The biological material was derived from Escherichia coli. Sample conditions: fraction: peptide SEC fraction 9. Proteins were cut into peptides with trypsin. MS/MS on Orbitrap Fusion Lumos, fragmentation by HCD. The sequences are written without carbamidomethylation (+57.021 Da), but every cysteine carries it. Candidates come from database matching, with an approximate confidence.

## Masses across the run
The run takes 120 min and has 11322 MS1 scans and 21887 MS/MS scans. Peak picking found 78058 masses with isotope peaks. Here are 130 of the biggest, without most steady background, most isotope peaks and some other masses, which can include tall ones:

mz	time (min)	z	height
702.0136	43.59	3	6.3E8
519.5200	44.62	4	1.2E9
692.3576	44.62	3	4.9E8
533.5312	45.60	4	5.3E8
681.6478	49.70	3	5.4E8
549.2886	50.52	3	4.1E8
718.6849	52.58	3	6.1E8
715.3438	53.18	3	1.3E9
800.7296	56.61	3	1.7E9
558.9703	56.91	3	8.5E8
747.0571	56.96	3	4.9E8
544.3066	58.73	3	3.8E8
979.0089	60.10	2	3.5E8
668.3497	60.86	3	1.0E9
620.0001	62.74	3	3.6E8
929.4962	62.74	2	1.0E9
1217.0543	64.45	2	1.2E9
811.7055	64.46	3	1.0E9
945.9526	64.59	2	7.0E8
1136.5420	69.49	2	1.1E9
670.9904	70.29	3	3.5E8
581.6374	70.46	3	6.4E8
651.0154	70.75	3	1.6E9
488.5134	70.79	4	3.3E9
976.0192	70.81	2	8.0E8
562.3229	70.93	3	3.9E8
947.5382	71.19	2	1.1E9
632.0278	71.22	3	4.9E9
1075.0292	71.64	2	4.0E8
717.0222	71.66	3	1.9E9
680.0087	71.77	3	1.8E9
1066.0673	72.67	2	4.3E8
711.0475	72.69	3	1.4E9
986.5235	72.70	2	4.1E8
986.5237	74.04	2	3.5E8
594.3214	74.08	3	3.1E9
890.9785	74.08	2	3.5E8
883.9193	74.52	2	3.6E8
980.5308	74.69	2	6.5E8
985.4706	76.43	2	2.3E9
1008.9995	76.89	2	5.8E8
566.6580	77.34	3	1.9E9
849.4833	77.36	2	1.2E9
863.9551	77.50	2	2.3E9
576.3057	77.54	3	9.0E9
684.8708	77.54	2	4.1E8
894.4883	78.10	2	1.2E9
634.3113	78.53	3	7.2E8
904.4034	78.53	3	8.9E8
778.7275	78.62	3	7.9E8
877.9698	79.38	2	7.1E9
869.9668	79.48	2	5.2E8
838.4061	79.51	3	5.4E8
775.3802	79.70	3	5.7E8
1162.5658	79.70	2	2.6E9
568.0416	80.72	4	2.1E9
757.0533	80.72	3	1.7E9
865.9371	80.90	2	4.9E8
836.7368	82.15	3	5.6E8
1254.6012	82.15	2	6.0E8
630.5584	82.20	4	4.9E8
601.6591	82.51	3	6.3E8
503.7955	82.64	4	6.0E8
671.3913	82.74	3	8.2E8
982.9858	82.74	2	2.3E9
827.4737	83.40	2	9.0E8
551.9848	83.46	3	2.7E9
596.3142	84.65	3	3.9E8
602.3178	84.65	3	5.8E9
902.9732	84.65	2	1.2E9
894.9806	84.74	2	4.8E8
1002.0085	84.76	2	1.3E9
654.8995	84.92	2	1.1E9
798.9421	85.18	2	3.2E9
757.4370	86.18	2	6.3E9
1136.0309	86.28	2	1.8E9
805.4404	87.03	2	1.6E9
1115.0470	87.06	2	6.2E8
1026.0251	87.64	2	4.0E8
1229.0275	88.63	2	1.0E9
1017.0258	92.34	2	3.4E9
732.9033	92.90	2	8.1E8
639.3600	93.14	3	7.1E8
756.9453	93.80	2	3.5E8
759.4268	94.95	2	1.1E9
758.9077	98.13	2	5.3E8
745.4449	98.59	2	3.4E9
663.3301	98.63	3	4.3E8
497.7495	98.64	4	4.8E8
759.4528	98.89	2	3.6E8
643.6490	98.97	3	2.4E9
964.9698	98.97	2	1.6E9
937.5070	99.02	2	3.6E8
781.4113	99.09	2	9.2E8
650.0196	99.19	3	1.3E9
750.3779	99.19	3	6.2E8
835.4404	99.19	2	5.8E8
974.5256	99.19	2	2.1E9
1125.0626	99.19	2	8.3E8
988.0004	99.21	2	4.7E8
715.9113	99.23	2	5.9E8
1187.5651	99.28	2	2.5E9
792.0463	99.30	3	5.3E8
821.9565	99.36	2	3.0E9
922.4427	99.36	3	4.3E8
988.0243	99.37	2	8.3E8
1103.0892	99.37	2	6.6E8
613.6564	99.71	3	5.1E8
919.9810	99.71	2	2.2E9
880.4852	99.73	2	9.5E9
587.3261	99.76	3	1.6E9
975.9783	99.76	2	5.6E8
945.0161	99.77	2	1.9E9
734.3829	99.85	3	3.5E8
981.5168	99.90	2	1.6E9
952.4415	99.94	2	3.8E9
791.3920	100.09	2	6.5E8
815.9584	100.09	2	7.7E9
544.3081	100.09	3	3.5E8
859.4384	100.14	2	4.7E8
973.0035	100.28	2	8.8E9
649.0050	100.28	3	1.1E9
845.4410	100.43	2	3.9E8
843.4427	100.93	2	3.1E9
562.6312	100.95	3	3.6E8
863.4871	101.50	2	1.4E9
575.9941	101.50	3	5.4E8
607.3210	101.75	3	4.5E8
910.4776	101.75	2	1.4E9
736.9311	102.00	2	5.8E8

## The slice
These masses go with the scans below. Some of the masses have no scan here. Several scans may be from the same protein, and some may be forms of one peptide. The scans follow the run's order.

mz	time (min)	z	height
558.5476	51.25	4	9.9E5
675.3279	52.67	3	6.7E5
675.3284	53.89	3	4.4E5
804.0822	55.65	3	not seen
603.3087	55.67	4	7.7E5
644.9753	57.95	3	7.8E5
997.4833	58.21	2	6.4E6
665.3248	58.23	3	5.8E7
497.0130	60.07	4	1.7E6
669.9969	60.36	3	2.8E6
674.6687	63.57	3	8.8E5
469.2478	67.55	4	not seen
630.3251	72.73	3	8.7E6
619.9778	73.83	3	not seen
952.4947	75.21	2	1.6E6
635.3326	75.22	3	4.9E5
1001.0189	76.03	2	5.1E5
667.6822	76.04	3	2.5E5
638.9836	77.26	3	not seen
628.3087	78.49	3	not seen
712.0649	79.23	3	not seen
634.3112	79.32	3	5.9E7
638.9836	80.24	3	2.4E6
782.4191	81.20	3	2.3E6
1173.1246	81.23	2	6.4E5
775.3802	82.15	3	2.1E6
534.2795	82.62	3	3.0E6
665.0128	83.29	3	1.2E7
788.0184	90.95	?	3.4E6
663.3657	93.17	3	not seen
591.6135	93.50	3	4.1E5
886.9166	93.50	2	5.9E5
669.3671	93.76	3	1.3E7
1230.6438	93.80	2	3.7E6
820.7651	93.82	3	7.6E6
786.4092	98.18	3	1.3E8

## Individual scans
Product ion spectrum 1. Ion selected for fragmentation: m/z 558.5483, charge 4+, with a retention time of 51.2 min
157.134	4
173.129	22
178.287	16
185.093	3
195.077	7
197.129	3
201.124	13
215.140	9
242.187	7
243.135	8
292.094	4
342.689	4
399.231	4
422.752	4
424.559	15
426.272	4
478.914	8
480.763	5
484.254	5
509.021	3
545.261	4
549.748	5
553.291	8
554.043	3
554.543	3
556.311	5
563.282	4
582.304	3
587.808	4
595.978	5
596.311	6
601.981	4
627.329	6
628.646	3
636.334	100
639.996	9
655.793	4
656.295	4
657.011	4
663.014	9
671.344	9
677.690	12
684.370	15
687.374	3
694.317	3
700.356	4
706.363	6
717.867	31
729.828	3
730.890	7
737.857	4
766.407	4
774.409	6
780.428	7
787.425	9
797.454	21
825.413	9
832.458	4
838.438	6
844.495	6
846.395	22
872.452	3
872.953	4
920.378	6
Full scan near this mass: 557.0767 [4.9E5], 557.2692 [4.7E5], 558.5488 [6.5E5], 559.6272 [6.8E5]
Assignment: SLLNQQIYPSIKPGYHMNK - 99%
Peak identities: a2 173.129; int. PS 185.093; b2 201.124; int. IK 242.187; y11³⁺ 424.559; int. PSIK 426.272; y12³⁺ 478.914; int. LNQQ 484.254; precursor-H2O⁴⁺ 554.043; b5 556.311; y10²⁺ 587.808; y15³⁺ 601.981; y11-H2O²⁺ 627.329; y11²⁺ 636.334; y16³⁺ 639.996; y17³⁺ 677.690; b6 684.370; y12²⁺ 717.867; y13²⁺ 774.409; b7-NH3 780.428; b7 797.454; y14²⁺ 838.438; y7 846.395

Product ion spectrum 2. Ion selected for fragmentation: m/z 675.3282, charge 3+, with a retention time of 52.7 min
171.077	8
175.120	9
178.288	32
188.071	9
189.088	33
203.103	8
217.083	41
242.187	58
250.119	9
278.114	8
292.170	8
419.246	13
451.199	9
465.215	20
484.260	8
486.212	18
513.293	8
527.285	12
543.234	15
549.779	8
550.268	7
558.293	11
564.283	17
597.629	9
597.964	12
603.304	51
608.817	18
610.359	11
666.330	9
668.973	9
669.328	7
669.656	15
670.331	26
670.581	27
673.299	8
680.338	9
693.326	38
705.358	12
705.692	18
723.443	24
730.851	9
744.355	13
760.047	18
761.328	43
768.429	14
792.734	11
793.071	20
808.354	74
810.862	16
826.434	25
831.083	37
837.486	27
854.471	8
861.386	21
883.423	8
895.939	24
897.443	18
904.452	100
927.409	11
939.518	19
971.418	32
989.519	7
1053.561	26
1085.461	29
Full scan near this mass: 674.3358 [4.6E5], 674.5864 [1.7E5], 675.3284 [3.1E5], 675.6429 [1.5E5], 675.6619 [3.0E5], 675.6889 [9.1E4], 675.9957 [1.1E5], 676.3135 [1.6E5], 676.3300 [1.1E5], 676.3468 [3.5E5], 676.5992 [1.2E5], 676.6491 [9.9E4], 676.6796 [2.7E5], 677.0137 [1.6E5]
Assignment: SEPIKGDLLNYDEVM(+15.99)ER - 90%
Peak identities: y1 175.120; a2 189.088; b2 217.083; y3 451.199; y4 550.268; y15³⁺ 603.304; precursor-H2O³⁺ 669.328; precursor-NH3³⁺ 669.656; y15-NH3²⁺ 895.939; y15²⁺ 904.452

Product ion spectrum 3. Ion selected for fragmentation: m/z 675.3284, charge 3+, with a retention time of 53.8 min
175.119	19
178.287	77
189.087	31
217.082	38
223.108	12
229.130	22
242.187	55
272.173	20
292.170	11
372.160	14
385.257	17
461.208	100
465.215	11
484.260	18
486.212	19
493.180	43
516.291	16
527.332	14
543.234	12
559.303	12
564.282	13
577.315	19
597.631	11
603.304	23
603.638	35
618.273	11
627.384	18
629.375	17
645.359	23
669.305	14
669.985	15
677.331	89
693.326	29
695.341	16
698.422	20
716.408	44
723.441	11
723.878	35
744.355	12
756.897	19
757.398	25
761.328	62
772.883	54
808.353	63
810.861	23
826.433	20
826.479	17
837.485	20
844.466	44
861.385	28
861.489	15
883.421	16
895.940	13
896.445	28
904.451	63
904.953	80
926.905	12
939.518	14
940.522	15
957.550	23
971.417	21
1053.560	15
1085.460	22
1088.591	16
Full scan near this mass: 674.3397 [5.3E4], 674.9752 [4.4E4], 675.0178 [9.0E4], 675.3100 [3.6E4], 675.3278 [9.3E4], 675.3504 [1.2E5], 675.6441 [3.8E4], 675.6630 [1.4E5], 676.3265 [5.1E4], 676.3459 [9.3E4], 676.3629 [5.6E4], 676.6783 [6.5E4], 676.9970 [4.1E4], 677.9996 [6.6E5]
Assignment: SEPIKGDVLNYDEVM(+15.99)E(+14.02)R - 90%
Peak identities: y1 175.119; a2 189.087; b2 217.082; y3 465.215; y7²⁺ 486.212; y8²⁺ 543.234; y4 564.282; y15³⁺ 603.304; y15³⁺ iso1 603.638; y5 693.326; y6-CH4SO 744.355; y6 808.353; b8 826.433; y15-NH3²⁺ 895.940; y15²⁺ 904.451; y15²⁺ iso1 904.953; b9 939.518; b9 iso1 940.522; y7 971.417; b10 1053.560; y8 1085.460

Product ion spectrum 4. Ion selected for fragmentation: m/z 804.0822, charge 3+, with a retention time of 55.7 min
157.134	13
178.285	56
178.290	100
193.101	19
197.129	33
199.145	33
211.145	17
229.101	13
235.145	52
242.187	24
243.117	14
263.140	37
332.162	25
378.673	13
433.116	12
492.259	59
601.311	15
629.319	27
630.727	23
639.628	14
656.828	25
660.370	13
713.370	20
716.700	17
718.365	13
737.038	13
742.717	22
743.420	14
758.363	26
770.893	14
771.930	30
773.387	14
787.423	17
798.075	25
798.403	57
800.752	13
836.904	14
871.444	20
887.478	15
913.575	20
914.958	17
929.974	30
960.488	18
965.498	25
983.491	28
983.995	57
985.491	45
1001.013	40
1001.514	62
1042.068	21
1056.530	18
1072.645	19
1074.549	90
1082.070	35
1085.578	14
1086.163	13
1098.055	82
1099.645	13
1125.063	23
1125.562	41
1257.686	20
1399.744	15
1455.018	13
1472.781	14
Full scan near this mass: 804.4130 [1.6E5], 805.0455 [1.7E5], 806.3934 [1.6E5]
Assignment: SPFIHQQFAQQLNIEHPYGR - 90%
Peak identities: b3 332.162; y4 492.259; y5 629.319; b11²⁺ 656.828; b12²⁺ 713.370; y18³⁺ 742.717; y6 758.363; precursor-H2O³⁺ 798.075; precursor-NH3³⁺ 798.403; y7 871.444; y15²⁺ 914.958; y16²⁺ 983.491; y16²⁺ iso1 983.995; b8 985.491; b9 1056.530

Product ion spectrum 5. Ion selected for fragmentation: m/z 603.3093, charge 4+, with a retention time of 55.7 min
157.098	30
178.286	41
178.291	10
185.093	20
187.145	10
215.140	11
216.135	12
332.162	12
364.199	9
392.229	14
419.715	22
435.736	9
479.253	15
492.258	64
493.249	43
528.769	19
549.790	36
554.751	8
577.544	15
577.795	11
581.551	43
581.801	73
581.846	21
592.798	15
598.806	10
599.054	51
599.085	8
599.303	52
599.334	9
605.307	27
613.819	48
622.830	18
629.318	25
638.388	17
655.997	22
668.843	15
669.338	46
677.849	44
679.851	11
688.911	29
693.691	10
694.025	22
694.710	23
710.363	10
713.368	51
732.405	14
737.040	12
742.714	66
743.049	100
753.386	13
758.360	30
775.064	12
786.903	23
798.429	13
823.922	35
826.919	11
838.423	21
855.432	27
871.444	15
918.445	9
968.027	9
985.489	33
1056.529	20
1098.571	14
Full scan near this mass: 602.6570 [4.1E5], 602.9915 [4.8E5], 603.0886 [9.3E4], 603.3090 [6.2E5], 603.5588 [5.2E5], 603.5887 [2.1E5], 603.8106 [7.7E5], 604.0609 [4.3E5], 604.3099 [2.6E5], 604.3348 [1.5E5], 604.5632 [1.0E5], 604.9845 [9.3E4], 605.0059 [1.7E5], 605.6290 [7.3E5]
Same neutral mass as scan 4, at another charge and at about the same time. Recurring here: scan 4's b8, b9, b12²⁺, y4, y5, y6, y7 and y18³⁺.
Assignment: SPFIHQQFAQQLNIEHPYGR - 99%
Peak identities: a2 157.098; b2 185.093; b3 332.162; b7²⁺ 419.715; y4 492.258; b8²⁺ 493.249; b9²⁺ 528.769; y9²⁺ 549.790; y19⁴⁺ 581.551; y19⁴⁺ iso1 581.801; b10²⁺ 592.798; precursor-H2O⁴⁺ 598.806; precursor-NH3⁴⁺ 599.054; precursor-NH3⁴⁺ iso1 599.303; y10-NH3²⁺ 605.307; y10²⁺ 613.819; y5 629.318; y16³⁺ 655.997; y11-H2O²⁺ 668.843; y11-NH3²⁺ 669.338; y11²⁺ 677.849; y17³⁺ 693.691; y17³⁺ iso1 694.025; b6 710.363; b12²⁺ 713.368; y18³⁺ 742.714; y18³⁺ iso1 743.049; y6 758.360; y19³⁺ 775.064; y13²⁺ 786.903; b7 838.423; y7 871.444; b8 985.489; b9 1056.529; y9 1098.571

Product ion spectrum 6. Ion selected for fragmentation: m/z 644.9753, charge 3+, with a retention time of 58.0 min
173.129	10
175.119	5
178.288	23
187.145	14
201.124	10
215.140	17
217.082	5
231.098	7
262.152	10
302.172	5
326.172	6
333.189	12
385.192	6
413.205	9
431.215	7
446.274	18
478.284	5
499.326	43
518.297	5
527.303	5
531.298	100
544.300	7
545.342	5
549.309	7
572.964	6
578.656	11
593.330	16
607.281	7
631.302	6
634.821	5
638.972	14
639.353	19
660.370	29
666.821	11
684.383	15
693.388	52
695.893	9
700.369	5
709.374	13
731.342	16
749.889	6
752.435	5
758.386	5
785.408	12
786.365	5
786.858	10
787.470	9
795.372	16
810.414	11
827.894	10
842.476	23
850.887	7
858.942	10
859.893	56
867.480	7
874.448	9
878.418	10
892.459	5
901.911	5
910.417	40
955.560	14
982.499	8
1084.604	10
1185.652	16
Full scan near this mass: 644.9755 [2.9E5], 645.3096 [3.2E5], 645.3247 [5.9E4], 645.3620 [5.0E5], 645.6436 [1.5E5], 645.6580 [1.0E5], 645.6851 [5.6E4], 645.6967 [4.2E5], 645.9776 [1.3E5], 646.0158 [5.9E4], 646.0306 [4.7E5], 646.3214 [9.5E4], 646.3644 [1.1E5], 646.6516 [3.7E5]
Assignment: ITEQEAQEM(+15.99)VDHLVM(+15.99)K - 90%
Peak identities: a2 187.145; b2 215.140; b3-H2O 326.172; y15³⁺ 607.281; y10²⁺ 631.302; y11-CH4SO²⁺ 634.821; precursor-H2O³⁺ 638.972; y11²⁺ 666.821; y12²⁺ 731.342; y6 758.386; y13-H2O²⁺ 786.365; y13-NH3²⁺ 786.858; y13²⁺ 795.372; y14-CH4SO²⁺ 827.894; y14-H2O²⁺ 850.887; y14²⁺ 859.893; y15-CH4SO²⁺ 878.418; y15-NH3²⁺ 901.911; y15²⁺ 910.417

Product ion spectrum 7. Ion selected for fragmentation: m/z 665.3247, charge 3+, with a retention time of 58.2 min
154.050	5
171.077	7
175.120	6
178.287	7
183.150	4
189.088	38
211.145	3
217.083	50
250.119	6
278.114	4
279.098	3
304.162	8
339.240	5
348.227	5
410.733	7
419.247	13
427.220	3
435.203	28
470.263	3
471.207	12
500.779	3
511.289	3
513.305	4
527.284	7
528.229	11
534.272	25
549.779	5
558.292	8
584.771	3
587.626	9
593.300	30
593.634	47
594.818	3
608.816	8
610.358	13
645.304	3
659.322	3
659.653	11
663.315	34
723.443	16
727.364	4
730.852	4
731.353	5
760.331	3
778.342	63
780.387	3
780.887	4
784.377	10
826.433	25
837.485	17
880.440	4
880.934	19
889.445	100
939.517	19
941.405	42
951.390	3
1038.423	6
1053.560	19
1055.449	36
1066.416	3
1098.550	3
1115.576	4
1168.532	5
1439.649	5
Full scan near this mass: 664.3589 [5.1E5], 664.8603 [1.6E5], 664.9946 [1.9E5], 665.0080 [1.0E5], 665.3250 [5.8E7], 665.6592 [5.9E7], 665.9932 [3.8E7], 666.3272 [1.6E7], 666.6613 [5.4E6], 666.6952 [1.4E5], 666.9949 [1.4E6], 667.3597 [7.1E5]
Relative to scan 3, the neutral mass is about 30.01 Da lighter. Recurring here: scan 3's b2, b8, b9, b10 and y1. Shifted by that mass: scan 3's y3 to 435.203, y4 to 534.272, y5 to 663.315, y6 to 778.342, y7 to 941.405.
Assignment: SEPIKGDVLNYDEVMER - 99%
Peak identities: y1 175.120; int. PI-CO 183.150; a2 189.088; int. PI 211.145; b2 217.083; int. NY-CO 250.119; int. NY 278.114; int. YD 279.098; y2 304.162; int. PIK 339.240; b4 427.220; y3 435.203; b9²⁺ 470.263; y7²⁺ 471.207; int. PIKGD 511.289; b10²⁺ 527.284; y8²⁺ 528.229; y4 534.272; y9²⁺ 584.771; y15³⁺ 593.300; y15³⁺ iso1 593.634; b11²⁺ 608.816; int. PIKGDV 610.358; y5-H2O 645.304; precursor-H2O³⁺ 659.322; precursor-NH3³⁺ 659.653; y5 663.315; b7 727.364; b13²⁺ 730.852; b13²⁺ iso1 731.353; y6-H2O 760.331; y6 778.342; b14²⁺ 780.387; b14²⁺ iso1 780.887; y13²⁺ 784.377; b8 826.433; y15-H2O²⁺ 880.440; y15-NH3²⁺ 880.934; y15²⁺ 889.445; b9 939.517; y7 941.405; y8-NH3 1038.423; b10 1053.560; y8 1055.449; y9 1168.532; y12 1439.649

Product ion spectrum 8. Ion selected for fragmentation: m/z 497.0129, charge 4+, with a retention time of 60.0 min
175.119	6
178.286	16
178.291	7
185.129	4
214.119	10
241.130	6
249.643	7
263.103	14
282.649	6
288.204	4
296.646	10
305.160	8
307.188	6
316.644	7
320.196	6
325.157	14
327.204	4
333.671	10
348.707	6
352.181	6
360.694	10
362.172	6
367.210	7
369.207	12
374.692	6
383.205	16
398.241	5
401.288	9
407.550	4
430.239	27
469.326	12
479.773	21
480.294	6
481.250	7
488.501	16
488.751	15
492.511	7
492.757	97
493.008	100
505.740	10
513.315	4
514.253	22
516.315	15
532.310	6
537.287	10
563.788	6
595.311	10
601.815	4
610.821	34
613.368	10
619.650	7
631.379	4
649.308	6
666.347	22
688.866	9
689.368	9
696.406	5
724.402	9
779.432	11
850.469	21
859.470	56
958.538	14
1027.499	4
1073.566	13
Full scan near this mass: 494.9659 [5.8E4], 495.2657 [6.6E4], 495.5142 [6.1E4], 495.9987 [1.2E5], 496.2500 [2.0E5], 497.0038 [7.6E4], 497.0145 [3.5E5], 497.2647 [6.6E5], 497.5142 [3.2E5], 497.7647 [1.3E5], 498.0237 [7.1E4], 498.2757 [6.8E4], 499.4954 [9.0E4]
Assignment: KTHNQGVFDVYT(-18.01)PDILR - 90%
Peak identities: y1 175.119; b4²⁺ 241.130; int. FD 263.103; y2 288.204; b5-NH3²⁺ 296.646; b5²⁺ 305.160; y5²⁺ 307.188; b6-NH3²⁺ 325.157; b6²⁺ 333.671; y6²⁺ 348.707; int. VFD 362.172; b3 367.210; b7-NH3²⁺ 374.692; b7²⁺ 383.205; y3 401.288; y7²⁺ 430.239; y8²⁺ 479.773; b4 481.250; precursor-H2O⁴⁺ 492.511; precursor-NH3⁴⁺ 492.757; precursor-NH3⁴⁺ iso1 493.008; b9-NH3²⁺ 505.740; b9²⁺ 514.253; y4 516.315; y9²⁺ 537.287; b10²⁺ 563.788; y10-H2O²⁺ 601.815; y10²⁺ 610.821; y5 613.368; y16³⁺ 619.650; b6-NH3 649.308; y12²⁺ 688.866; y12²⁺ iso1 689.368; y6 696.406; y7 859.470; y8 958.538; b9 1027.499; y9 1073.566

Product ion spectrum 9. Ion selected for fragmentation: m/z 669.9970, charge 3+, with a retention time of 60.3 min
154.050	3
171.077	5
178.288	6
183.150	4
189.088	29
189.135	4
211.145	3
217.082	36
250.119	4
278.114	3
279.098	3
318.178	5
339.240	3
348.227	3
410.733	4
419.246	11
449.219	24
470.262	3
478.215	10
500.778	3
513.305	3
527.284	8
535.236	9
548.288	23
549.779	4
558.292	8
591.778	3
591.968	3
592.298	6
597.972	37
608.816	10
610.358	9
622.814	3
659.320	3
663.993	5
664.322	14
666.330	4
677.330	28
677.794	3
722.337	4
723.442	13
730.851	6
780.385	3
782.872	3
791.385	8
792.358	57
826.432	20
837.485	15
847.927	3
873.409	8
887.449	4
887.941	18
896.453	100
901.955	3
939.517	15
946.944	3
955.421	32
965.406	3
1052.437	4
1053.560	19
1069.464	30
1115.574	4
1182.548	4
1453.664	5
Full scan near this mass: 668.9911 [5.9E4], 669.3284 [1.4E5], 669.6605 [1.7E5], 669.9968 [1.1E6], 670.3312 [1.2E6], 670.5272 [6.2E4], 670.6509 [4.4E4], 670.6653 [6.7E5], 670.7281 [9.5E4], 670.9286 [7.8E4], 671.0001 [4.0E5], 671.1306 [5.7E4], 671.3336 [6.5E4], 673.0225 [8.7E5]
Relative to scan 2, the neutral mass is about 15.99 Da lighter. Shared peaks include scan 2's b2. Shifted by that mass, divided by the ion's charge: scan 2's y15²⁺ to 896.453, y15³⁺ to 597.972.
Assignment: SEPIKGDLLNYDEVMER - 90%
Peak identities: a2 189.088; b2 217.082; int. PIK 339.240; y15³⁺ 597.972; precursor-H2O³⁺ 663.993; precursor-NH3³⁺ 664.322; y13-NH3²⁺ 782.872; y13²⁺ 791.385; y14²⁺ 847.927; y15-H2O²⁺ 887.449; y15-NH3²⁺ 887.941; y15²⁺ 896.453; y12 1453.664

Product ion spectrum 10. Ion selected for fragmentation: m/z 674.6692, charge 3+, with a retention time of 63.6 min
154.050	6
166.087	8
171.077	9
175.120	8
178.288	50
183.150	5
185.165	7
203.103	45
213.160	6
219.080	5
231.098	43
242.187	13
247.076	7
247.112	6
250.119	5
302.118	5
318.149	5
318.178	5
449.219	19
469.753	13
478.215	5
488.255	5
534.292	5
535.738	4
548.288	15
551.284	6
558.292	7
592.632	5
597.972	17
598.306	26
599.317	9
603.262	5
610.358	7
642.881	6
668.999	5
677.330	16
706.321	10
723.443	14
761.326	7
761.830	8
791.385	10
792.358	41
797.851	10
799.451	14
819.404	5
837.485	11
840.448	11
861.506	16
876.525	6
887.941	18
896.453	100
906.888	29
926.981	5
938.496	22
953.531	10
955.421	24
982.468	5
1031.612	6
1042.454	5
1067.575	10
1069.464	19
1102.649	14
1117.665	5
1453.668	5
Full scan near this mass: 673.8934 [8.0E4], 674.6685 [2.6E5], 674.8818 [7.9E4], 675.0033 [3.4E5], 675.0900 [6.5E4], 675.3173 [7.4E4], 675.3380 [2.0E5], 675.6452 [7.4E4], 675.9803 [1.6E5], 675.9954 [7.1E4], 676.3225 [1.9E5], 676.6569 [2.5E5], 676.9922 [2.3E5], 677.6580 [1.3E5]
Assignment: SE(+14.02)PIKGDVLNYDEVME(+14.02)R - 85%
Peak identities: y1 175.120; int. VL-CO 185.165; a2 203.103; int. VL 213.160; b2 231.098; int. IK 242.187; y2 318.178; y3 449.219; y7²⁺ 478.215; b10²⁺ 534.292; y4 548.288; y15³⁺ 597.972; y15³⁺ iso1 598.306; int. PIKGDV 610.358; precursor-NH3³⁺ 668.999; y5 677.330; y13²⁺ 791.385; y6 792.358; b8 840.448; y15-NH3²⁺ 887.941; y15²⁺ 896.453; b9 953.531; y7 955.421; b10 1067.575; y8 1069.464; y12 1453.668

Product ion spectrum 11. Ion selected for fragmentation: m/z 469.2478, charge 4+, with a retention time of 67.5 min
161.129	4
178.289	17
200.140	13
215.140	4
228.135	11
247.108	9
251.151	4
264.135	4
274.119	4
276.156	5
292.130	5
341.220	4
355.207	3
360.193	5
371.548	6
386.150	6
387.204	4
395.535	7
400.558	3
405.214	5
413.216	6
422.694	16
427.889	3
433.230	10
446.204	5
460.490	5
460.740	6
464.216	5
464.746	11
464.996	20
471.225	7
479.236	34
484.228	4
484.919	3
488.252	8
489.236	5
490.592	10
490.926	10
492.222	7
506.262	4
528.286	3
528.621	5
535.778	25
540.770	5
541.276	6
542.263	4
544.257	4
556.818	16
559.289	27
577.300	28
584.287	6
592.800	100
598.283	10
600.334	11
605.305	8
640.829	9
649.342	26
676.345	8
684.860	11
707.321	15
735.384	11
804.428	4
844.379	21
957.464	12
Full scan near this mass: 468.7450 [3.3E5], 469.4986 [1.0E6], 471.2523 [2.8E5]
Assignment: unknown

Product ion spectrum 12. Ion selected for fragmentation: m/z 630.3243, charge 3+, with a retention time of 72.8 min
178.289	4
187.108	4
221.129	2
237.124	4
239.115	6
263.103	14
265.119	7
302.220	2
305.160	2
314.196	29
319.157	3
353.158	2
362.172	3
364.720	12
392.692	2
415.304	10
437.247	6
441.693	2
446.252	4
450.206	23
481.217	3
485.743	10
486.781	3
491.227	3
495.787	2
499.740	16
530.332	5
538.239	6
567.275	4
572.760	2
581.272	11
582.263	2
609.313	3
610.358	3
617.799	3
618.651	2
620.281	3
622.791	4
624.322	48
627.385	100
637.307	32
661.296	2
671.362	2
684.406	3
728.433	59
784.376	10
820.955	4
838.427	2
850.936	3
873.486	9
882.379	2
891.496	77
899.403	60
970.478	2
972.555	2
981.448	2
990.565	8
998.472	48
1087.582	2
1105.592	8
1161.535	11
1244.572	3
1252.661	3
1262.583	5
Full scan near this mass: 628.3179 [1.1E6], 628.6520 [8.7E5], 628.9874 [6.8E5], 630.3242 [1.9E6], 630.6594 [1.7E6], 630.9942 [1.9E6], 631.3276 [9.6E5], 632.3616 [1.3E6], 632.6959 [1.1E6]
Assignment: THNQGVFDVYTPDILR(+14.02) - 85%
Peak identities: int. YT-CO 237.124; b2 239.115; int. FD 263.103; int. YT 265.119; y2 302.220; y5²⁺ 314.196; b6²⁺ 319.157; b3 353.158; int. VFD 362.172; y6²⁺ 364.720; b7²⁺ 392.692; y3 415.304; y7-H2O²⁺ 437.247; b8-NH3²⁺ 441.693; y7²⁺ 446.252; b8²⁺ 450.206; b4 481.217; y8-H2O²⁺ 486.781; b9-NH3²⁺ 491.227; y8²⁺ 495.787; b9²⁺ 499.740; y4 530.332; b5 538.239; b10-NH3²⁺ 572.760; b10²⁺ 581.272; a6 609.313; y5-NH3 610.358; b6-NH3 620.281; b11-H2O²⁺ 622.791; precursor-H2O³⁺ 624.322; y5 627.385; b6 637.307; y6 728.433; b7 784.376; y7-H2O 873.486; b8-NH3 882.379; y7 891.496; b8 899.403; a9 970.478; y8-H2O 972.555; b9-NH3 981.448; y8 990.565; b9 998.472; y9-H2O 1087.582; y9 1105.592; b10 1161.535; b11-H2O 1244.572; y10 1252.661; b11 1262.583

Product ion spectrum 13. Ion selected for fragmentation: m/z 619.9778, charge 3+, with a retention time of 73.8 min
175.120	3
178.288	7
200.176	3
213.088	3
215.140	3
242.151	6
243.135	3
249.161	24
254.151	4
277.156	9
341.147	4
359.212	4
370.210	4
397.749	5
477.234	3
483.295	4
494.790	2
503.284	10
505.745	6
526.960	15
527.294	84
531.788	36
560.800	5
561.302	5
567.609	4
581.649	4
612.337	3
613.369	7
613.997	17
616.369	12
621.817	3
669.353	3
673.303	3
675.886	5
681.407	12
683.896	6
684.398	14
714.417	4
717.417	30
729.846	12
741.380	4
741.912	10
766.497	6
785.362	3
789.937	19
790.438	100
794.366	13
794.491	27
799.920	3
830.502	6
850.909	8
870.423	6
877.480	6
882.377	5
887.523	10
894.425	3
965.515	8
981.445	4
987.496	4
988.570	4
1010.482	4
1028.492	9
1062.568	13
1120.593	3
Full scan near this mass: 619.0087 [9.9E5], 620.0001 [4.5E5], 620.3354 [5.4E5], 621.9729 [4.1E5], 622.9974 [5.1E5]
Assignment: THN(-17.03)QGVFDVYTPDILR - 30%; else THNQ(-17.03)GVFDVYTPDILR - 10%
The fragments leave the site open.
Peak identities, taking the likeliest candidate: y1 175.120; y5 613.369; y6 714.417; y15-NH3²⁺ 870.423; y7 877.480; b8 882.377; b9 981.445

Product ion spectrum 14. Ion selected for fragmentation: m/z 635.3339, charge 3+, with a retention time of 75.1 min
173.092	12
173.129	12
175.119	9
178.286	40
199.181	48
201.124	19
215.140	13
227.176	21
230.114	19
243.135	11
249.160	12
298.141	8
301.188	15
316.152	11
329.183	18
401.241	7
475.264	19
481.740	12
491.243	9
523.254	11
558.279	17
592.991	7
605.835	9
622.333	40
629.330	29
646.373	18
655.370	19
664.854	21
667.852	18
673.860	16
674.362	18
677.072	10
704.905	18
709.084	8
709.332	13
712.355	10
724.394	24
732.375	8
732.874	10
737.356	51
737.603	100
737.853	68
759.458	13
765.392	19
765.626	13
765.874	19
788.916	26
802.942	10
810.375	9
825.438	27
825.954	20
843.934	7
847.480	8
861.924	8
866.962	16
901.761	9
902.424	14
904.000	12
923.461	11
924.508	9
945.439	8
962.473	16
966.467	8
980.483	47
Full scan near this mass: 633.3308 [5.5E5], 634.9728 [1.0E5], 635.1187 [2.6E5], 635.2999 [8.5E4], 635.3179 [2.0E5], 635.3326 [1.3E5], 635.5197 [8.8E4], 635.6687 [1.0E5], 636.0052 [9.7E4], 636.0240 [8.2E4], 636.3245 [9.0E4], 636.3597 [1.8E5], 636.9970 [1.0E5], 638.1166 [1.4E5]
Assignment: VTDIEPGLVGGTE(+14.02)FSNVR - 90%
Peak identities: a2 173.129; y1 175.119; b2 201.124; b3-H2O 298.141; b3 316.152; y4 475.264; y9-H2O²⁺ 481.740; b5 558.279; y5 622.333; precursor-H2O³⁺ 629.330; y13-H2O²⁺ 664.854; y13²⁺ 673.860; y13²⁺ iso1 674.362; b7 712.355; y6 765.392; b8 825.438; y8 923.461; b9 924.508; y9-H2O 962.473; y9 980.483

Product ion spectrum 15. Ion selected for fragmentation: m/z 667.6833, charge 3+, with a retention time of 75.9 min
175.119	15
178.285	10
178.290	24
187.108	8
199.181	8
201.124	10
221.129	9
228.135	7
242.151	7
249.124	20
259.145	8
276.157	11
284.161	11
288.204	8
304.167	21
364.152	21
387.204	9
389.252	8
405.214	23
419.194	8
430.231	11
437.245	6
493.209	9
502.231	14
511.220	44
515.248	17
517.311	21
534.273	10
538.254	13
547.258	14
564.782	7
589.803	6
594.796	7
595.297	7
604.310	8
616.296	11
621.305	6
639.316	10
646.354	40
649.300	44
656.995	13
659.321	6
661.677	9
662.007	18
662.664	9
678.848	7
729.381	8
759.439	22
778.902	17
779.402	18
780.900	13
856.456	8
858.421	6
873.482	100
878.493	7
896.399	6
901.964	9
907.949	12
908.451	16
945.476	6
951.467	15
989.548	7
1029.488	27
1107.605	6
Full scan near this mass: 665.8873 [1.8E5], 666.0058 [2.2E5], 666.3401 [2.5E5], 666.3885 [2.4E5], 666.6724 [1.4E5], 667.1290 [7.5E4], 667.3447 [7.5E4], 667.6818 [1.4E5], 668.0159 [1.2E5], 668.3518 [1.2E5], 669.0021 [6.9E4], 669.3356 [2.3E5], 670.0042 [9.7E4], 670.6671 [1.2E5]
Assignment: TSLQADLENGVNLEQTIR - 99%
Peak identities: y1 175.119; b3-H2O 284.161; y2 288.204; y3 389.252; b4 430.231; y7²⁺ 437.245; y4 517.311; b6 616.296; y5 646.354; precursor-H2O³⁺ 661.677; precursor-NH3³⁺ 662.007; b7 729.381; y6 759.439; y7-NH3 856.456; b8 858.421; y7 873.482; b10 1029.488

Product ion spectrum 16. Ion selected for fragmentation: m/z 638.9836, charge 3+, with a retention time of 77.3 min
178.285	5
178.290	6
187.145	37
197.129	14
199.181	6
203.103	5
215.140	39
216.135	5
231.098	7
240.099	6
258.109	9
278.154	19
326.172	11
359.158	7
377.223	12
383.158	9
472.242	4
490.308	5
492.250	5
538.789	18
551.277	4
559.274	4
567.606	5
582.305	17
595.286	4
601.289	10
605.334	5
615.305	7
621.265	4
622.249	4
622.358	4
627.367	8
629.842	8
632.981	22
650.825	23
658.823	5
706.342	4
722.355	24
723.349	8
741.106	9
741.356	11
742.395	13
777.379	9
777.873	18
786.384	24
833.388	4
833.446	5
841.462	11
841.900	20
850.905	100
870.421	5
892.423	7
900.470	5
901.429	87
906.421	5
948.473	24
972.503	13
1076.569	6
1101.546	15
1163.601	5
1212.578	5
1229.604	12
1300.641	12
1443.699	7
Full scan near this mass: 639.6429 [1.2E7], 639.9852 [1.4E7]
Relative to scan 6, this peptide measures about 17.98 Da lighter. Recurring here: that scan's b2. Shifted by that mass, divided by the ion's charge: scan 6's y12²⁺ to 722.355, y13²⁺ to 786.384, y14²⁺ to 850.905, y15²⁺ to 901.429, y15³⁺ to 601.289.
Assignment: ITEQE(+14.02)AQEMVDHLVMK - 90%
Peak identities: a2 187.145; b2-H2O 197.129; int. TE-CO 203.103; b2 215.140; int. TE 231.098; int. EQ-H2O 240.099; int. EQ 258.109; y2 278.154; b3-H2O 326.172; int. TEQ 359.158; y3 377.223; b4 472.242; y4 490.308; y9²⁺ 551.277; y14³⁺ 567.606; y15³⁺ 601.289; b5 615.305; y5 627.367; precursor-H2O³⁺ 632.981; y11²⁺ 650.825; y12²⁺ 722.355; y6 742.395; y13-H2O²⁺ 777.379; y13-NH3²⁺ 777.873; y13²⁺ 786.384; y7 841.462; y14-H2O²⁺ 841.900; y14²⁺ 850.905; y15-H2O²⁺ 892.423; y15²⁺ 901.429; y8 972.503; y9 1101.546; y10-NH3 1212.578; y10 1229.604; y11 1300.641; y12 1443.699

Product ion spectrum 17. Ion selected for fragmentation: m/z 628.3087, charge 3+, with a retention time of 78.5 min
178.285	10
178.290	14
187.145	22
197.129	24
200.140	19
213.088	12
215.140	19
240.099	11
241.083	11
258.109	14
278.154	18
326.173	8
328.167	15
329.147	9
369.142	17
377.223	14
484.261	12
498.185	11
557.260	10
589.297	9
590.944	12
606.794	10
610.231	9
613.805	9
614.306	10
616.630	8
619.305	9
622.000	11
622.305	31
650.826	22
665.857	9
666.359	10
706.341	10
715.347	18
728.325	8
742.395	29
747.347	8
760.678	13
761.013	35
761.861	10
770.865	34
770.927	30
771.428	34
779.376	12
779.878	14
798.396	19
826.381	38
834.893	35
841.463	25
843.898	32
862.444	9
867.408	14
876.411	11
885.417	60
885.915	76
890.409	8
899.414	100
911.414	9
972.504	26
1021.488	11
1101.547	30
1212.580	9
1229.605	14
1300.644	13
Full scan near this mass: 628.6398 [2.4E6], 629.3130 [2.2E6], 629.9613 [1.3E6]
Relative to scan 16, this peptide measures about 32.02 Da lighter. Recurring here: scan 16's y3, y6, y7, y8, y9, y10, y11 and y11²⁺. Moved by the same mass, divided by the ion's charge: scan 16's y14²⁺ to 834.893, y15²⁺ to 885.417.
Assignment: ITE(-18.01)QEAQEMVDHLVMK - 65%; else IT(-18.01)EQEAQEMVDHLVMK - 20%; else ITEQE(-18.01)AQEMVDHLVMK - 5%
The fragments leave the site open.
Peak identities, taking the likeliest candidate: a2 187.145; b2-H2O 197.129; int. TE(-18.01) 213.088; b2 215.140; int. E(-18.01)Q 240.099; int. QE 258.109; y2 278.154; b3 326.173; int. QEA 329.147; int. E(-18.01)QE 369.142; y3 377.223; y10-NH3²⁺ 606.794; precursor-H2O³⁺ 622.305; y11²⁺ 650.826; y12-H2O²⁺ 706.341; y12²⁺ 715.347; y6 742.395; y13-NH3²⁺ 770.865; y13²⁺ 779.376; y13²⁺ iso1 779.878; y14-NH3²⁺ 826.381; y14²⁺ 834.893; y7 841.463; y15-H2O²⁺ 876.411; y15²⁺ 885.417; y15²⁺ iso1 885.915; b8 911.414; y8 972.504; y9 1101.547; y10-NH3 1212.580; y10 1229.605; y11 1300.644

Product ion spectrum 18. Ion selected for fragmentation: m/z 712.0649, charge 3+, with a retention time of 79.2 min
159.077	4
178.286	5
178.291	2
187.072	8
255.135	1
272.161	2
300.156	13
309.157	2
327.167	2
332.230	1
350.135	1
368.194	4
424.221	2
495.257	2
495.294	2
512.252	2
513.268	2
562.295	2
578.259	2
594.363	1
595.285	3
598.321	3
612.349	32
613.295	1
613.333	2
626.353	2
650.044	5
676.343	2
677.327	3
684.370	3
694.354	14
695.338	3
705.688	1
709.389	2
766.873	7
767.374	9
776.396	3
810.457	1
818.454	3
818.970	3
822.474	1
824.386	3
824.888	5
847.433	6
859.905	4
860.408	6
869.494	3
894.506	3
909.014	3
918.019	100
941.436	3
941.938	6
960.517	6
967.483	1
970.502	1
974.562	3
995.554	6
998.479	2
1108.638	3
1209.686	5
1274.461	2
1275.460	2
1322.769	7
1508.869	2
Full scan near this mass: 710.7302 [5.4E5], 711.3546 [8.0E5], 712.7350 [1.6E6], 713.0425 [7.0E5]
Assignment: DAIPTQSVLTITSNVVYGKK - 99%
Peak identities: a2 159.077; b2 187.072; a3 272.161; b3 300.156; int. PTQ-H2O 309.157; int. PTQ 327.167; y3 332.230; y4 495.294; int. PTQSV 513.268; y5 594.363; y17³⁺ 612.349; int. PTQSVL 626.353; y18³⁺ 650.044; b7-H2O 695.338; y15-NH3²⁺ 810.457; y15²⁺ 818.970; y16²⁺ 869.494; y8 894.506; y17-H2O²⁺ 909.014; y17²⁺ 918.019; y18²⁺ 974.562; y9 995.554; y10 1108.638; y11 1209.686; y12 1322.769; y14 1508.869
Probably mixed in: RLDEVYALYADPDADFDKLAAEQGR, 4+, precursor 711.10. Ions: b5 613.333; b6 776.396; b7 847.433; b8 960.517

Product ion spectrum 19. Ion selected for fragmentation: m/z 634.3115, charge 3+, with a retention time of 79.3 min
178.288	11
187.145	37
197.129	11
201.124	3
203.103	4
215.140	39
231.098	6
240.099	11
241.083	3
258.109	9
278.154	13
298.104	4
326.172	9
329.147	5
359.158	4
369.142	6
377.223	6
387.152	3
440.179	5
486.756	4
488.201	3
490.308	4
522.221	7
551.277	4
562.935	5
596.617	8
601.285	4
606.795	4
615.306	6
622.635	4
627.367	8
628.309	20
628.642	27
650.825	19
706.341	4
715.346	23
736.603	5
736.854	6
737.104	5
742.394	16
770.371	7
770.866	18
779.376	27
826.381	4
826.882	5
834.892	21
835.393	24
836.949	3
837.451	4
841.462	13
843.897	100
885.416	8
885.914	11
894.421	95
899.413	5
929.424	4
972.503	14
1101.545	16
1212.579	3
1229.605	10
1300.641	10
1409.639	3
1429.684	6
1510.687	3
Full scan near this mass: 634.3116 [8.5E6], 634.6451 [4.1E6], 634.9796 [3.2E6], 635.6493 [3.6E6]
Compared with scan 16, this peptide measures about 14.02 Da lighter. Shared peaks include scan 16's y6, y7, y8, y9, y9²⁺, y10, y11 and y11²⁺. Moved by the same mass, divided by the ion's charge: that scan's b5 to 601.285, y12 to 1429.684, y12²⁺ to 715.346, y13²⁺ to 779.376, y14²⁺ to 843.897.
Assignment: ITEQEAQEMVDHLVMK - 99%
Peak identities: a2 187.145; b2-H2O 197.129; int. TE-CO 203.103; b2 215.140; int. TE 231.098; int. EQ-H2O 240.099; int. EQ 258.109; y2 278.154; b3-H2O 326.172; int. QEA 329.147; int. TEQ 359.158; int. EQE-H2O 369.142; y3 377.223; int. EQE 387.152; y8²⁺ 486.756; int. TEQE 488.201; y4 490.308; y9²⁺ 551.277; y14³⁺ 562.935; y15³⁺ 596.617; b5 601.285; y10-NH3²⁺ 606.795; y10²⁺ 615.306; y5 627.367; precursor-H2O³⁺ 628.309; precursor-NH3³⁺ 628.642; y11²⁺ 650.825; y12-H2O²⁺ 706.341; y12²⁺ 715.346; y6 742.394; y13-H2O²⁺ 770.371; y13-NH3²⁺ 770.866; y13²⁺ 779.376; y14-H2O²⁺ 834.892; y14-H2O²⁺ iso1 835.393; y7 841.462; y14²⁺ 843.897; y15-H2O²⁺ 885.416; y15-NH3²⁺ 885.914; y15²⁺ 894.421; b8 929.424; y8 972.503; y9 1101.545; y10-NH3 1212.579; y10 1229.605; y11 1300.641; y12 1429.684

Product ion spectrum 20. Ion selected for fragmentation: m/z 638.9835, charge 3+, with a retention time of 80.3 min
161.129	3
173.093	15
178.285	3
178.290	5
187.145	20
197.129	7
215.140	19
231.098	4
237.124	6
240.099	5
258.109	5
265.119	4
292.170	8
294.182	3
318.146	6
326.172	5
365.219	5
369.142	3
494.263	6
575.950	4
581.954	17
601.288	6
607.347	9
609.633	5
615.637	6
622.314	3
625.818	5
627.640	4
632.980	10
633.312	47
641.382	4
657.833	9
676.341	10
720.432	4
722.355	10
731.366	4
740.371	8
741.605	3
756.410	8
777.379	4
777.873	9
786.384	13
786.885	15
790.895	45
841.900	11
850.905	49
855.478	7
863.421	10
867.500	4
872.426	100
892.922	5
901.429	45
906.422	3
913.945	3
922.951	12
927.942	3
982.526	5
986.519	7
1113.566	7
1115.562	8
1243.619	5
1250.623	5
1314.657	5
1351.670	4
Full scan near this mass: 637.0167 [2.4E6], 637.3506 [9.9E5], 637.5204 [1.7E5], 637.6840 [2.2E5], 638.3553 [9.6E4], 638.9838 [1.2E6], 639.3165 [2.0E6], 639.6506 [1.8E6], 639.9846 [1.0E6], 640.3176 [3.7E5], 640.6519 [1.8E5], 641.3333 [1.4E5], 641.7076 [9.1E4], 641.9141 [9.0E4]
Assignment: no reliable match

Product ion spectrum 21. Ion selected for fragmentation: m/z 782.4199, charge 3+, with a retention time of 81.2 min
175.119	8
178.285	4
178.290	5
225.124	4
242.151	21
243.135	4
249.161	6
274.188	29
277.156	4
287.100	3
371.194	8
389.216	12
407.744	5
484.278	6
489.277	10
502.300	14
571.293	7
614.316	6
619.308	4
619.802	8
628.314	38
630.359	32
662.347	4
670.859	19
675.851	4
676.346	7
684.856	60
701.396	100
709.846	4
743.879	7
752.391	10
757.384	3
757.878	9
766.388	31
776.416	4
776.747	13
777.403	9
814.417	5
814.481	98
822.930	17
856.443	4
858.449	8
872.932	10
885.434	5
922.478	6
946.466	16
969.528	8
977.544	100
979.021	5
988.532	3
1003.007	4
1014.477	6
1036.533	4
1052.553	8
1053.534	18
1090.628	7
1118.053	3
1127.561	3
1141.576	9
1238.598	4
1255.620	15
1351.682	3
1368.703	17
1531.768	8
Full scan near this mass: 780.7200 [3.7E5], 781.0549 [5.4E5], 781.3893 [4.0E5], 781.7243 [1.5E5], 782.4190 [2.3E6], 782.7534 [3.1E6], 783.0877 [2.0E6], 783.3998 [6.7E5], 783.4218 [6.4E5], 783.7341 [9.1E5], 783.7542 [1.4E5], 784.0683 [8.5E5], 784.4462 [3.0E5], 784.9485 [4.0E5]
Assignment: LQELKDELGDNLYIAQLDVR - 99%
Peak identities: y1 175.119; b2-NH3 225.124; b2 242.151; int. EL 243.135; int. LY-CO 249.161; y2 274.188; int. LY 277.156; int. GDN 287.100; b3 371.194; y3 389.216; y7²⁺ 407.744; b4 484.278; y8²⁺ 489.277; y4 502.300; b10²⁺ 571.293; b11-H2O²⁺ 619.308; b11-NH3²⁺ 619.802; b11²⁺ 628.314; y5 630.359; b12-H2O²⁺ 675.851; b12-NH3²⁺ 676.346; b12²⁺ 684.856; y6 701.396; b13-H2O²⁺ 757.384; b13-NH3²⁺ 757.878; b13²⁺ 766.388; precursor-H2O³⁺ 776.416; precursor-NH3³⁺ 776.747; b14-NH3²⁺ 814.417; y7 814.481; b14²⁺ 822.930; b7 856.443; b15²⁺ 858.449; b16²⁺ 922.478; b8 969.528; y8 977.544; b17²⁺ 979.021; b18²⁺ 1036.533; y18²⁺ 1052.553; y9 1090.628; b10 1141.576; b11-NH3 1238.598; b11 1255.620; b12-NH3 1351.682; b12 1368.703; b13 1531.768

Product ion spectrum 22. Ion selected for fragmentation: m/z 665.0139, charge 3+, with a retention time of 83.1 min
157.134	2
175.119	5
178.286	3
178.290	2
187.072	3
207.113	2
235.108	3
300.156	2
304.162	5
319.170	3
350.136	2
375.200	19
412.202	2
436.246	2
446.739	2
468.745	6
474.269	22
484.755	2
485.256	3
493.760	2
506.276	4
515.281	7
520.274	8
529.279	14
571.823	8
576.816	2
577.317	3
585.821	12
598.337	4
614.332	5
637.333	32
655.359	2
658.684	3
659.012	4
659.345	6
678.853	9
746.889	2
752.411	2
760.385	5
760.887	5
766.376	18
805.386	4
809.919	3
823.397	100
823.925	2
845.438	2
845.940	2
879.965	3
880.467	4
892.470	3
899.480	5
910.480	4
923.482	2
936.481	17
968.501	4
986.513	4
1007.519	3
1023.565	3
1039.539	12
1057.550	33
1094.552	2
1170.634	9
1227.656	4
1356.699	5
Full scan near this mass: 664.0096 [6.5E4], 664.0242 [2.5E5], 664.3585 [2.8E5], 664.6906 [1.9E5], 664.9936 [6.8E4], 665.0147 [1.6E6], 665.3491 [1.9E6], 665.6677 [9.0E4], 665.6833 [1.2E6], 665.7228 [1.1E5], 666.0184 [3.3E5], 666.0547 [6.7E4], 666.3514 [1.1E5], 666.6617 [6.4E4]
Assignment: FSIIHGPFSALGEYVAER - 99%
Peak identities: y1 175.119; int. GE 187.072; a2 207.113; b2 235.108; int. LGE 300.156; y2 304.162; y5²⁺ 319.170; int. GEY 350.136; y3 375.200; y7²⁺ 412.202; y8²⁺ 468.745; y4 474.269; b9-H2O²⁺ 484.755; b9-H2O²⁺ iso1 485.256; b9²⁺ 493.760; b10-H2O²⁺ 520.274; b10²⁺ 529.279; b11-H2O²⁺ 576.816; b11-H2O²⁺ iso1 577.317; b11²⁺ 585.821; b5 598.337; b12²⁺ 614.332; y5 637.333; b6 655.359; precursor-H2O³⁺ 659.012; precursor-H2O³⁺ iso1 659.345; b13²⁺ 678.853; b7 752.411; b14²⁺ 760.385; b14²⁺ iso1 760.887; y6 766.376; y7-H2O 805.386; b15²⁺ 809.919; y7 823.397; b16²⁺ 845.438; b16²⁺ iso1 845.940; y16²⁺ 879.965; y16²⁺ iso1 880.467; b8 899.480; y17²⁺ 923.482; y8 936.481; b9-H2O 968.501; b9 986.513; y9 1007.519; b10-H2O 1039.539; b10 1057.550; y10 1094.552; b11 1170.634; b12 1227.656; b13 1356.699

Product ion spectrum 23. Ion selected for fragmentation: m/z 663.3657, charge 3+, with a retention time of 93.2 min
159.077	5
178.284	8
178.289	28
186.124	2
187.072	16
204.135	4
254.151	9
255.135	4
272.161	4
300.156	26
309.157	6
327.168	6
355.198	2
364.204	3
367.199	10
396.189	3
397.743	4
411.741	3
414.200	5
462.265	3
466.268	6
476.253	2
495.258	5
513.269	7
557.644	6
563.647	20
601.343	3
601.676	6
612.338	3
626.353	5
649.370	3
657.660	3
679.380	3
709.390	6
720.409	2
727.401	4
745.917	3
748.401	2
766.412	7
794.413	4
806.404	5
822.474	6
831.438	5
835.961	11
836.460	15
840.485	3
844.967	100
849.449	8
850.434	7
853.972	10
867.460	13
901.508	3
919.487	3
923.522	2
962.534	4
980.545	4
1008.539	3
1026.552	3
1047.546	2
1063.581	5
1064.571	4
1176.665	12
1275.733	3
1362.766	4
Compared with scan 18, this peptide measures about 146.10 Da lighter. Recurring here: scan 18's b2 and b3. Shifted by that mass, divided by the ion's charge: scan 18's y11 to 1063.581 (y10 here), y12 to 1176.665 (y11 here), y14 to 1362.766 (y13 here), y15²⁺ to 745.917 (y14²⁺ here), y17²⁺ to 844.967 (y16²⁺ here).
Assignment: DAIPTQSVLT(-18.01)ITSNVVYGK - 70%; else DAIPTQSVLTIT(-18.01)SNVVYGK - 15%
The fragments leave the site open.
Peak identities, taking the likeliest candidate: a2 159.077; y2-H2O 186.124; b2 187.072; y2 204.135; a3 272.161; b3 300.156; int. PTQ-H2O 309.157; int. PTQ 327.168; y3 367.199; int. PTQS 414.200; y4 466.268; int. NVVY 476.253; int. PTQSV 513.269; y16³⁺ 563.647; y17³⁺ 601.343; int. PTQSVL 626.353; y6 679.380; y14²⁺ 745.917; y7-H2O 748.401; y7 766.412; b8-H2O 794.413; y16-H2O²⁺ 835.961; y16-NH3²⁺ 836.460; y16²⁺ 844.967; y8-H2O 849.449; y8-NH3 850.434; y8 867.460; y17²⁺ 901.508; y9-H2O 962.534; y9 980.545; b10 1008.539; y10 1063.581; y11 1176.665; y12 1275.733; y13 1362.766

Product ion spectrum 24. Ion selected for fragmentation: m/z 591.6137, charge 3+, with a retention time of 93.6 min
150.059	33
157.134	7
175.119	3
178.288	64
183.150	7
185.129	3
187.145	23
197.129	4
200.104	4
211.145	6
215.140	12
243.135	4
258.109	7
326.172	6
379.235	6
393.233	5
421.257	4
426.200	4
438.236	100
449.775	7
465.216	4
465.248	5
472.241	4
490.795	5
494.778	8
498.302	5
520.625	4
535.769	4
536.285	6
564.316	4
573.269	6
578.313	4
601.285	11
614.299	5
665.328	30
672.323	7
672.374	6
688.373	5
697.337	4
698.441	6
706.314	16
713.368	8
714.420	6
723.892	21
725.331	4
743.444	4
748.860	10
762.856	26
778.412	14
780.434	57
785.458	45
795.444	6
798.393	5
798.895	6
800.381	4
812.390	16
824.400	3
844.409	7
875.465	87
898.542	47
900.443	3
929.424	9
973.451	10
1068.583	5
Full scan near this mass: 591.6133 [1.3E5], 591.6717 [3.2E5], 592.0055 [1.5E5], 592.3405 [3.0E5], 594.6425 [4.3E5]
Relative to scan 19, this peptide measures about 128.09 Da lighter. The peaks in common include that scan's b2, b5 and b8. Shifted by that mass: scan 19's y2 to 150.059 (y1 here), y6 to 614.299 (y5 here), y7 to 713.368 (y6 here), y8 to 844.409 (y7 here), y9 to 973.451 (y8 here).
Assignment: ITEQEAQEMVDHLVM - 99%
Peak identities: y1 150.059; a2 187.145; b2-H2O 197.129; b2 215.140; b3-H2O 326.172; int. VDHL 465.248; b4 472.241; b5 601.285; y5 614.299; b6 672.323; b12²⁺ 706.314; y6 713.368; b13²⁺ 762.856; b7 800.381; b14²⁺ 812.390; y7 844.409; b8 929.424; y8 973.451

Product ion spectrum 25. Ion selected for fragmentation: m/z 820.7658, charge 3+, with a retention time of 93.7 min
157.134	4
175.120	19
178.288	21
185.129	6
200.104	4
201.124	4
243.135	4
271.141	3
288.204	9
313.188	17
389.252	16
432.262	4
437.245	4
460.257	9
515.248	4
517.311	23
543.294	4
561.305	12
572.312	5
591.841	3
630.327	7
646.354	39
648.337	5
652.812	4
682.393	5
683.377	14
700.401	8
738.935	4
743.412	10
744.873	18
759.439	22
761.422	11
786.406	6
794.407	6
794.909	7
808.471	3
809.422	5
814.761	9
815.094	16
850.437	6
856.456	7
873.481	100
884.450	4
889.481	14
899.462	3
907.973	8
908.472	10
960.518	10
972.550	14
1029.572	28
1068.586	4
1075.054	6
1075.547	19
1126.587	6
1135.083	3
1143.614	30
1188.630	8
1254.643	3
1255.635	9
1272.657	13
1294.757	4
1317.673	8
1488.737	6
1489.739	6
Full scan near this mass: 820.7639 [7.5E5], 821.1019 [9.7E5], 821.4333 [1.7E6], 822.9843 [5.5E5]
Against scan 15, this peptide measures about 459.25 Da heavier. The peaks in common include that scan's y1, y2, y3, y4, y5, y6, y7 and y7²⁺. Moved by the same mass: that scan's b4 to 889.481 (b8 here), b6 to 1075.547 (b10 here), b7 to 1188.630 (b11 here), b8 to 1317.673 (b12 here), b10 to 1488.737 (b14 here).
Assignment: LAQFTSLQADLENGVNLEQTIR - 99%
Peak identities: a2 157.134; y1 175.120; b2 185.129; int. AQ 200.104; int. SL 201.124; int. LE 243.135; int. NGV 271.141; y2 288.204; b3 313.188; y3 389.252; a4 432.262; y7²⁺ 437.245; b4 460.257; y4 517.311; b5-H2O 543.294; b5 561.305; y10²⁺ 572.312; b6-H2O 630.327; y5 646.354; b6 648.337; b7-H2O 743.412; y6 759.439; b7 761.422; y14²⁺ 786.406; precursor-H2O³⁺ 814.761; precursor-NH3³⁺ 815.094; y15²⁺ 850.437; y7-NH3 856.456; y7 873.481; b8 889.481; b9 960.518; y8 972.550; y9 1029.572; b10 1075.547; y10-NH3 1126.587; y10 1143.614; b11 1188.630; y11-H2O 1254.643; y11-NH3 1255.635; y11 1272.657; b12 1317.673; b14 1488.737; b14 iso1 1489.739

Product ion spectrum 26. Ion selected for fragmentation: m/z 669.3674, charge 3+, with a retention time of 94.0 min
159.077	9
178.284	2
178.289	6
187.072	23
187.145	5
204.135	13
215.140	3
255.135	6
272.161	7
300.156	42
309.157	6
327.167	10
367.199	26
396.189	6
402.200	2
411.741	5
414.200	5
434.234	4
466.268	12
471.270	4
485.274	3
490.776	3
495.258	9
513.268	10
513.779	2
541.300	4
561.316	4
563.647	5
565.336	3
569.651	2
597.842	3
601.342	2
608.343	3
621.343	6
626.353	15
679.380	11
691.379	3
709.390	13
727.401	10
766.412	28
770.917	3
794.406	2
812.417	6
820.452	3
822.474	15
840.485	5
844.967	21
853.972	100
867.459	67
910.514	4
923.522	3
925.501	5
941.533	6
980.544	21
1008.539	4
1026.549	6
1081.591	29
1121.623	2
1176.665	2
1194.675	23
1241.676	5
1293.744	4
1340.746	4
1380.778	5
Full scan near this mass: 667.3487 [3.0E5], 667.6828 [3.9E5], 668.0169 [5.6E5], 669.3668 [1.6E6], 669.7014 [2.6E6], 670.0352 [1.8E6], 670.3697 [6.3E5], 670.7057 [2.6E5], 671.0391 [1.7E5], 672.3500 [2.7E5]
Compared with scan 18, this peptide measures about 128.09 Da lighter. Shared peaks include that scan's b2 and b3. Shifted by that mass: that scan's y3 to 204.135 (y2 here), y4 to 367.199 (y3 here), y5 to 466.268 (y4 here), y8 to 766.412 (y7 here), y9 to 867.459 (y8 here).
Assignment: DAIPTQSVLTITSNVVYGK - 99%
Peak identities: a2 159.077; b2 187.072; int. LT-CO 187.145; y2 204.135; int. LT 215.140; a3 272.161; b3 300.156; int. PTQ-H2O 309.157; int. PTQ 327.167; y3 367.199; int. TSNV 402.200; int. PTQS 414.200; y8²⁺ 434.234; y4 466.268; y9²⁺ 490.776; int. PTQSV 513.268; y10²⁺ 541.300; y5 565.336; y16³⁺ 569.651; y11²⁺ 597.842; int. PTQSVL 626.353; y6 679.380; y7 766.412; b8-H2O 794.406; b8 812.417; y16-H2O²⁺ 844.967; y16²⁺ 853.972; y8 867.459; y17²⁺ 910.514; b9 925.501; y9 980.544; b10-H2O 1008.539; b10 1026.549; y10 1081.591; b11-H2O 1121.623; y11-H2O 1176.665; y11 1194.675; y12 1293.744; y13 1380.778

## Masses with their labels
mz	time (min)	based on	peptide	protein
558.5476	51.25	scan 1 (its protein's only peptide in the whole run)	SLLNQQIYPSIKPGYHMNK	ybdF (rests on one peptide)
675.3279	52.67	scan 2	SEPIKGDLLNYDEVM(+15.99)ER	a variant or close relative of pflB
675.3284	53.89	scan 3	SEPIKGDVLNYDEVM(+15.99)E(+14.02)R	pflB
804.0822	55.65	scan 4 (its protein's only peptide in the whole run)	SPFIHQQFAQQLNIEHPYGR	aroE (rests on one peptide)
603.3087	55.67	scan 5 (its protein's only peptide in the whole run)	SPFIHQQFAQQLNIEHPYGR	aroE (rests on one peptide)
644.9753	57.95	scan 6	ITEQEAQEM(+15.99)VDHLVM(+15.99)K	pflB
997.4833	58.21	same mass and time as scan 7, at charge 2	SEPIKGDVLNYDEVMER	pflB
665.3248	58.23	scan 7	SEPIKGDVLNYDEVMER	pflB
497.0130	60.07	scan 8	KTHNQGVFDVYT(-18.01)PDILR	pflB
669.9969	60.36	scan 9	SEPIKGDLLNYDEVMER	a variant or close relative of pflB
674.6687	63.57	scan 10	SE(+14.02)PIKGDVLNYDEVME(+14.02)R	pflB
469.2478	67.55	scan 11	not assigned	-
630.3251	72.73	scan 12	THNQGVFDVYTPDILR(+14.02)	pflB
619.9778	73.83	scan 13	THN(-17.03)QGVFDVYTPDILR (only a guess)	pflB, if the peptide is right
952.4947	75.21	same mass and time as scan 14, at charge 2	VTDIEPGLVGGTE(+14.02)FSNVR	ydfG
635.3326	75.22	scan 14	VTDIEPGLVGGTE(+14.02)FSNVR	ydfG
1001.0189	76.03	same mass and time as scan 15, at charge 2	TSLQADLENGVNLEQTIR	pflB
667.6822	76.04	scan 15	TSLQADLENGVNLEQTIR	pflB
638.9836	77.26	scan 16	ITEQE(+14.02)AQEMVDHLVMK	pflB
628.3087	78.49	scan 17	ITE(-18.01)QEAQEMVDHLVMK (site uncertain)	pflB
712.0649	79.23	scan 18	DAIPTQSVLTITSNVVYGKK	pflB
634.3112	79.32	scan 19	ITEQEAQEMVDHLVMK	pflB
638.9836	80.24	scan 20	not assigned	-
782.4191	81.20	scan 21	LQELKDELGDNLYIAQLDVR	ydfG
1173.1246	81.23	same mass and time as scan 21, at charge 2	LQELKDELGDNLYIAQLDVR	ydfG
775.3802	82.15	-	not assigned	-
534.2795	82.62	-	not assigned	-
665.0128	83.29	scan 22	FSIIHGPFSALGEYVAER	rsmH
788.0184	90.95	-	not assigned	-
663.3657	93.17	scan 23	DAIPTQSVLT(-18.01)ITSNVVYGK (site uncertain)	pflB
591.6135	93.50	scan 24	ITEQEAQEMVDHLVM	pflB
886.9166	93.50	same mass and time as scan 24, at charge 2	ITEQEAQEMVDHLVM	pflB
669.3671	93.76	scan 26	DAIPTQSVLTITSNVVYGK	pflB
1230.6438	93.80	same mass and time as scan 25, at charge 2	LAQFTSLQADLENGVNLEQTIR	pflB
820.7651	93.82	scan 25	LAQFTSLQADLENGVNLEQTIR	pflB
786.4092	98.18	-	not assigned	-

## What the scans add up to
- Scans 2, 3, 6, 7, 8, 9, 10, 12, 15, 16, 17, 18, 19, 23, 24, 25 and 26: 10 peptides of Formate acetyltransferase 1 (pflB, P09373) or of its close relatives. Scan 13 may belong here too.
- Scans 14 and 21: 2 peptides of NADP-dependent 3-hydroxy acid dehydrogenase YdfG (ydfG, Q8X505). These scans cover residues 37-56 and 172-189 of its 248 residues.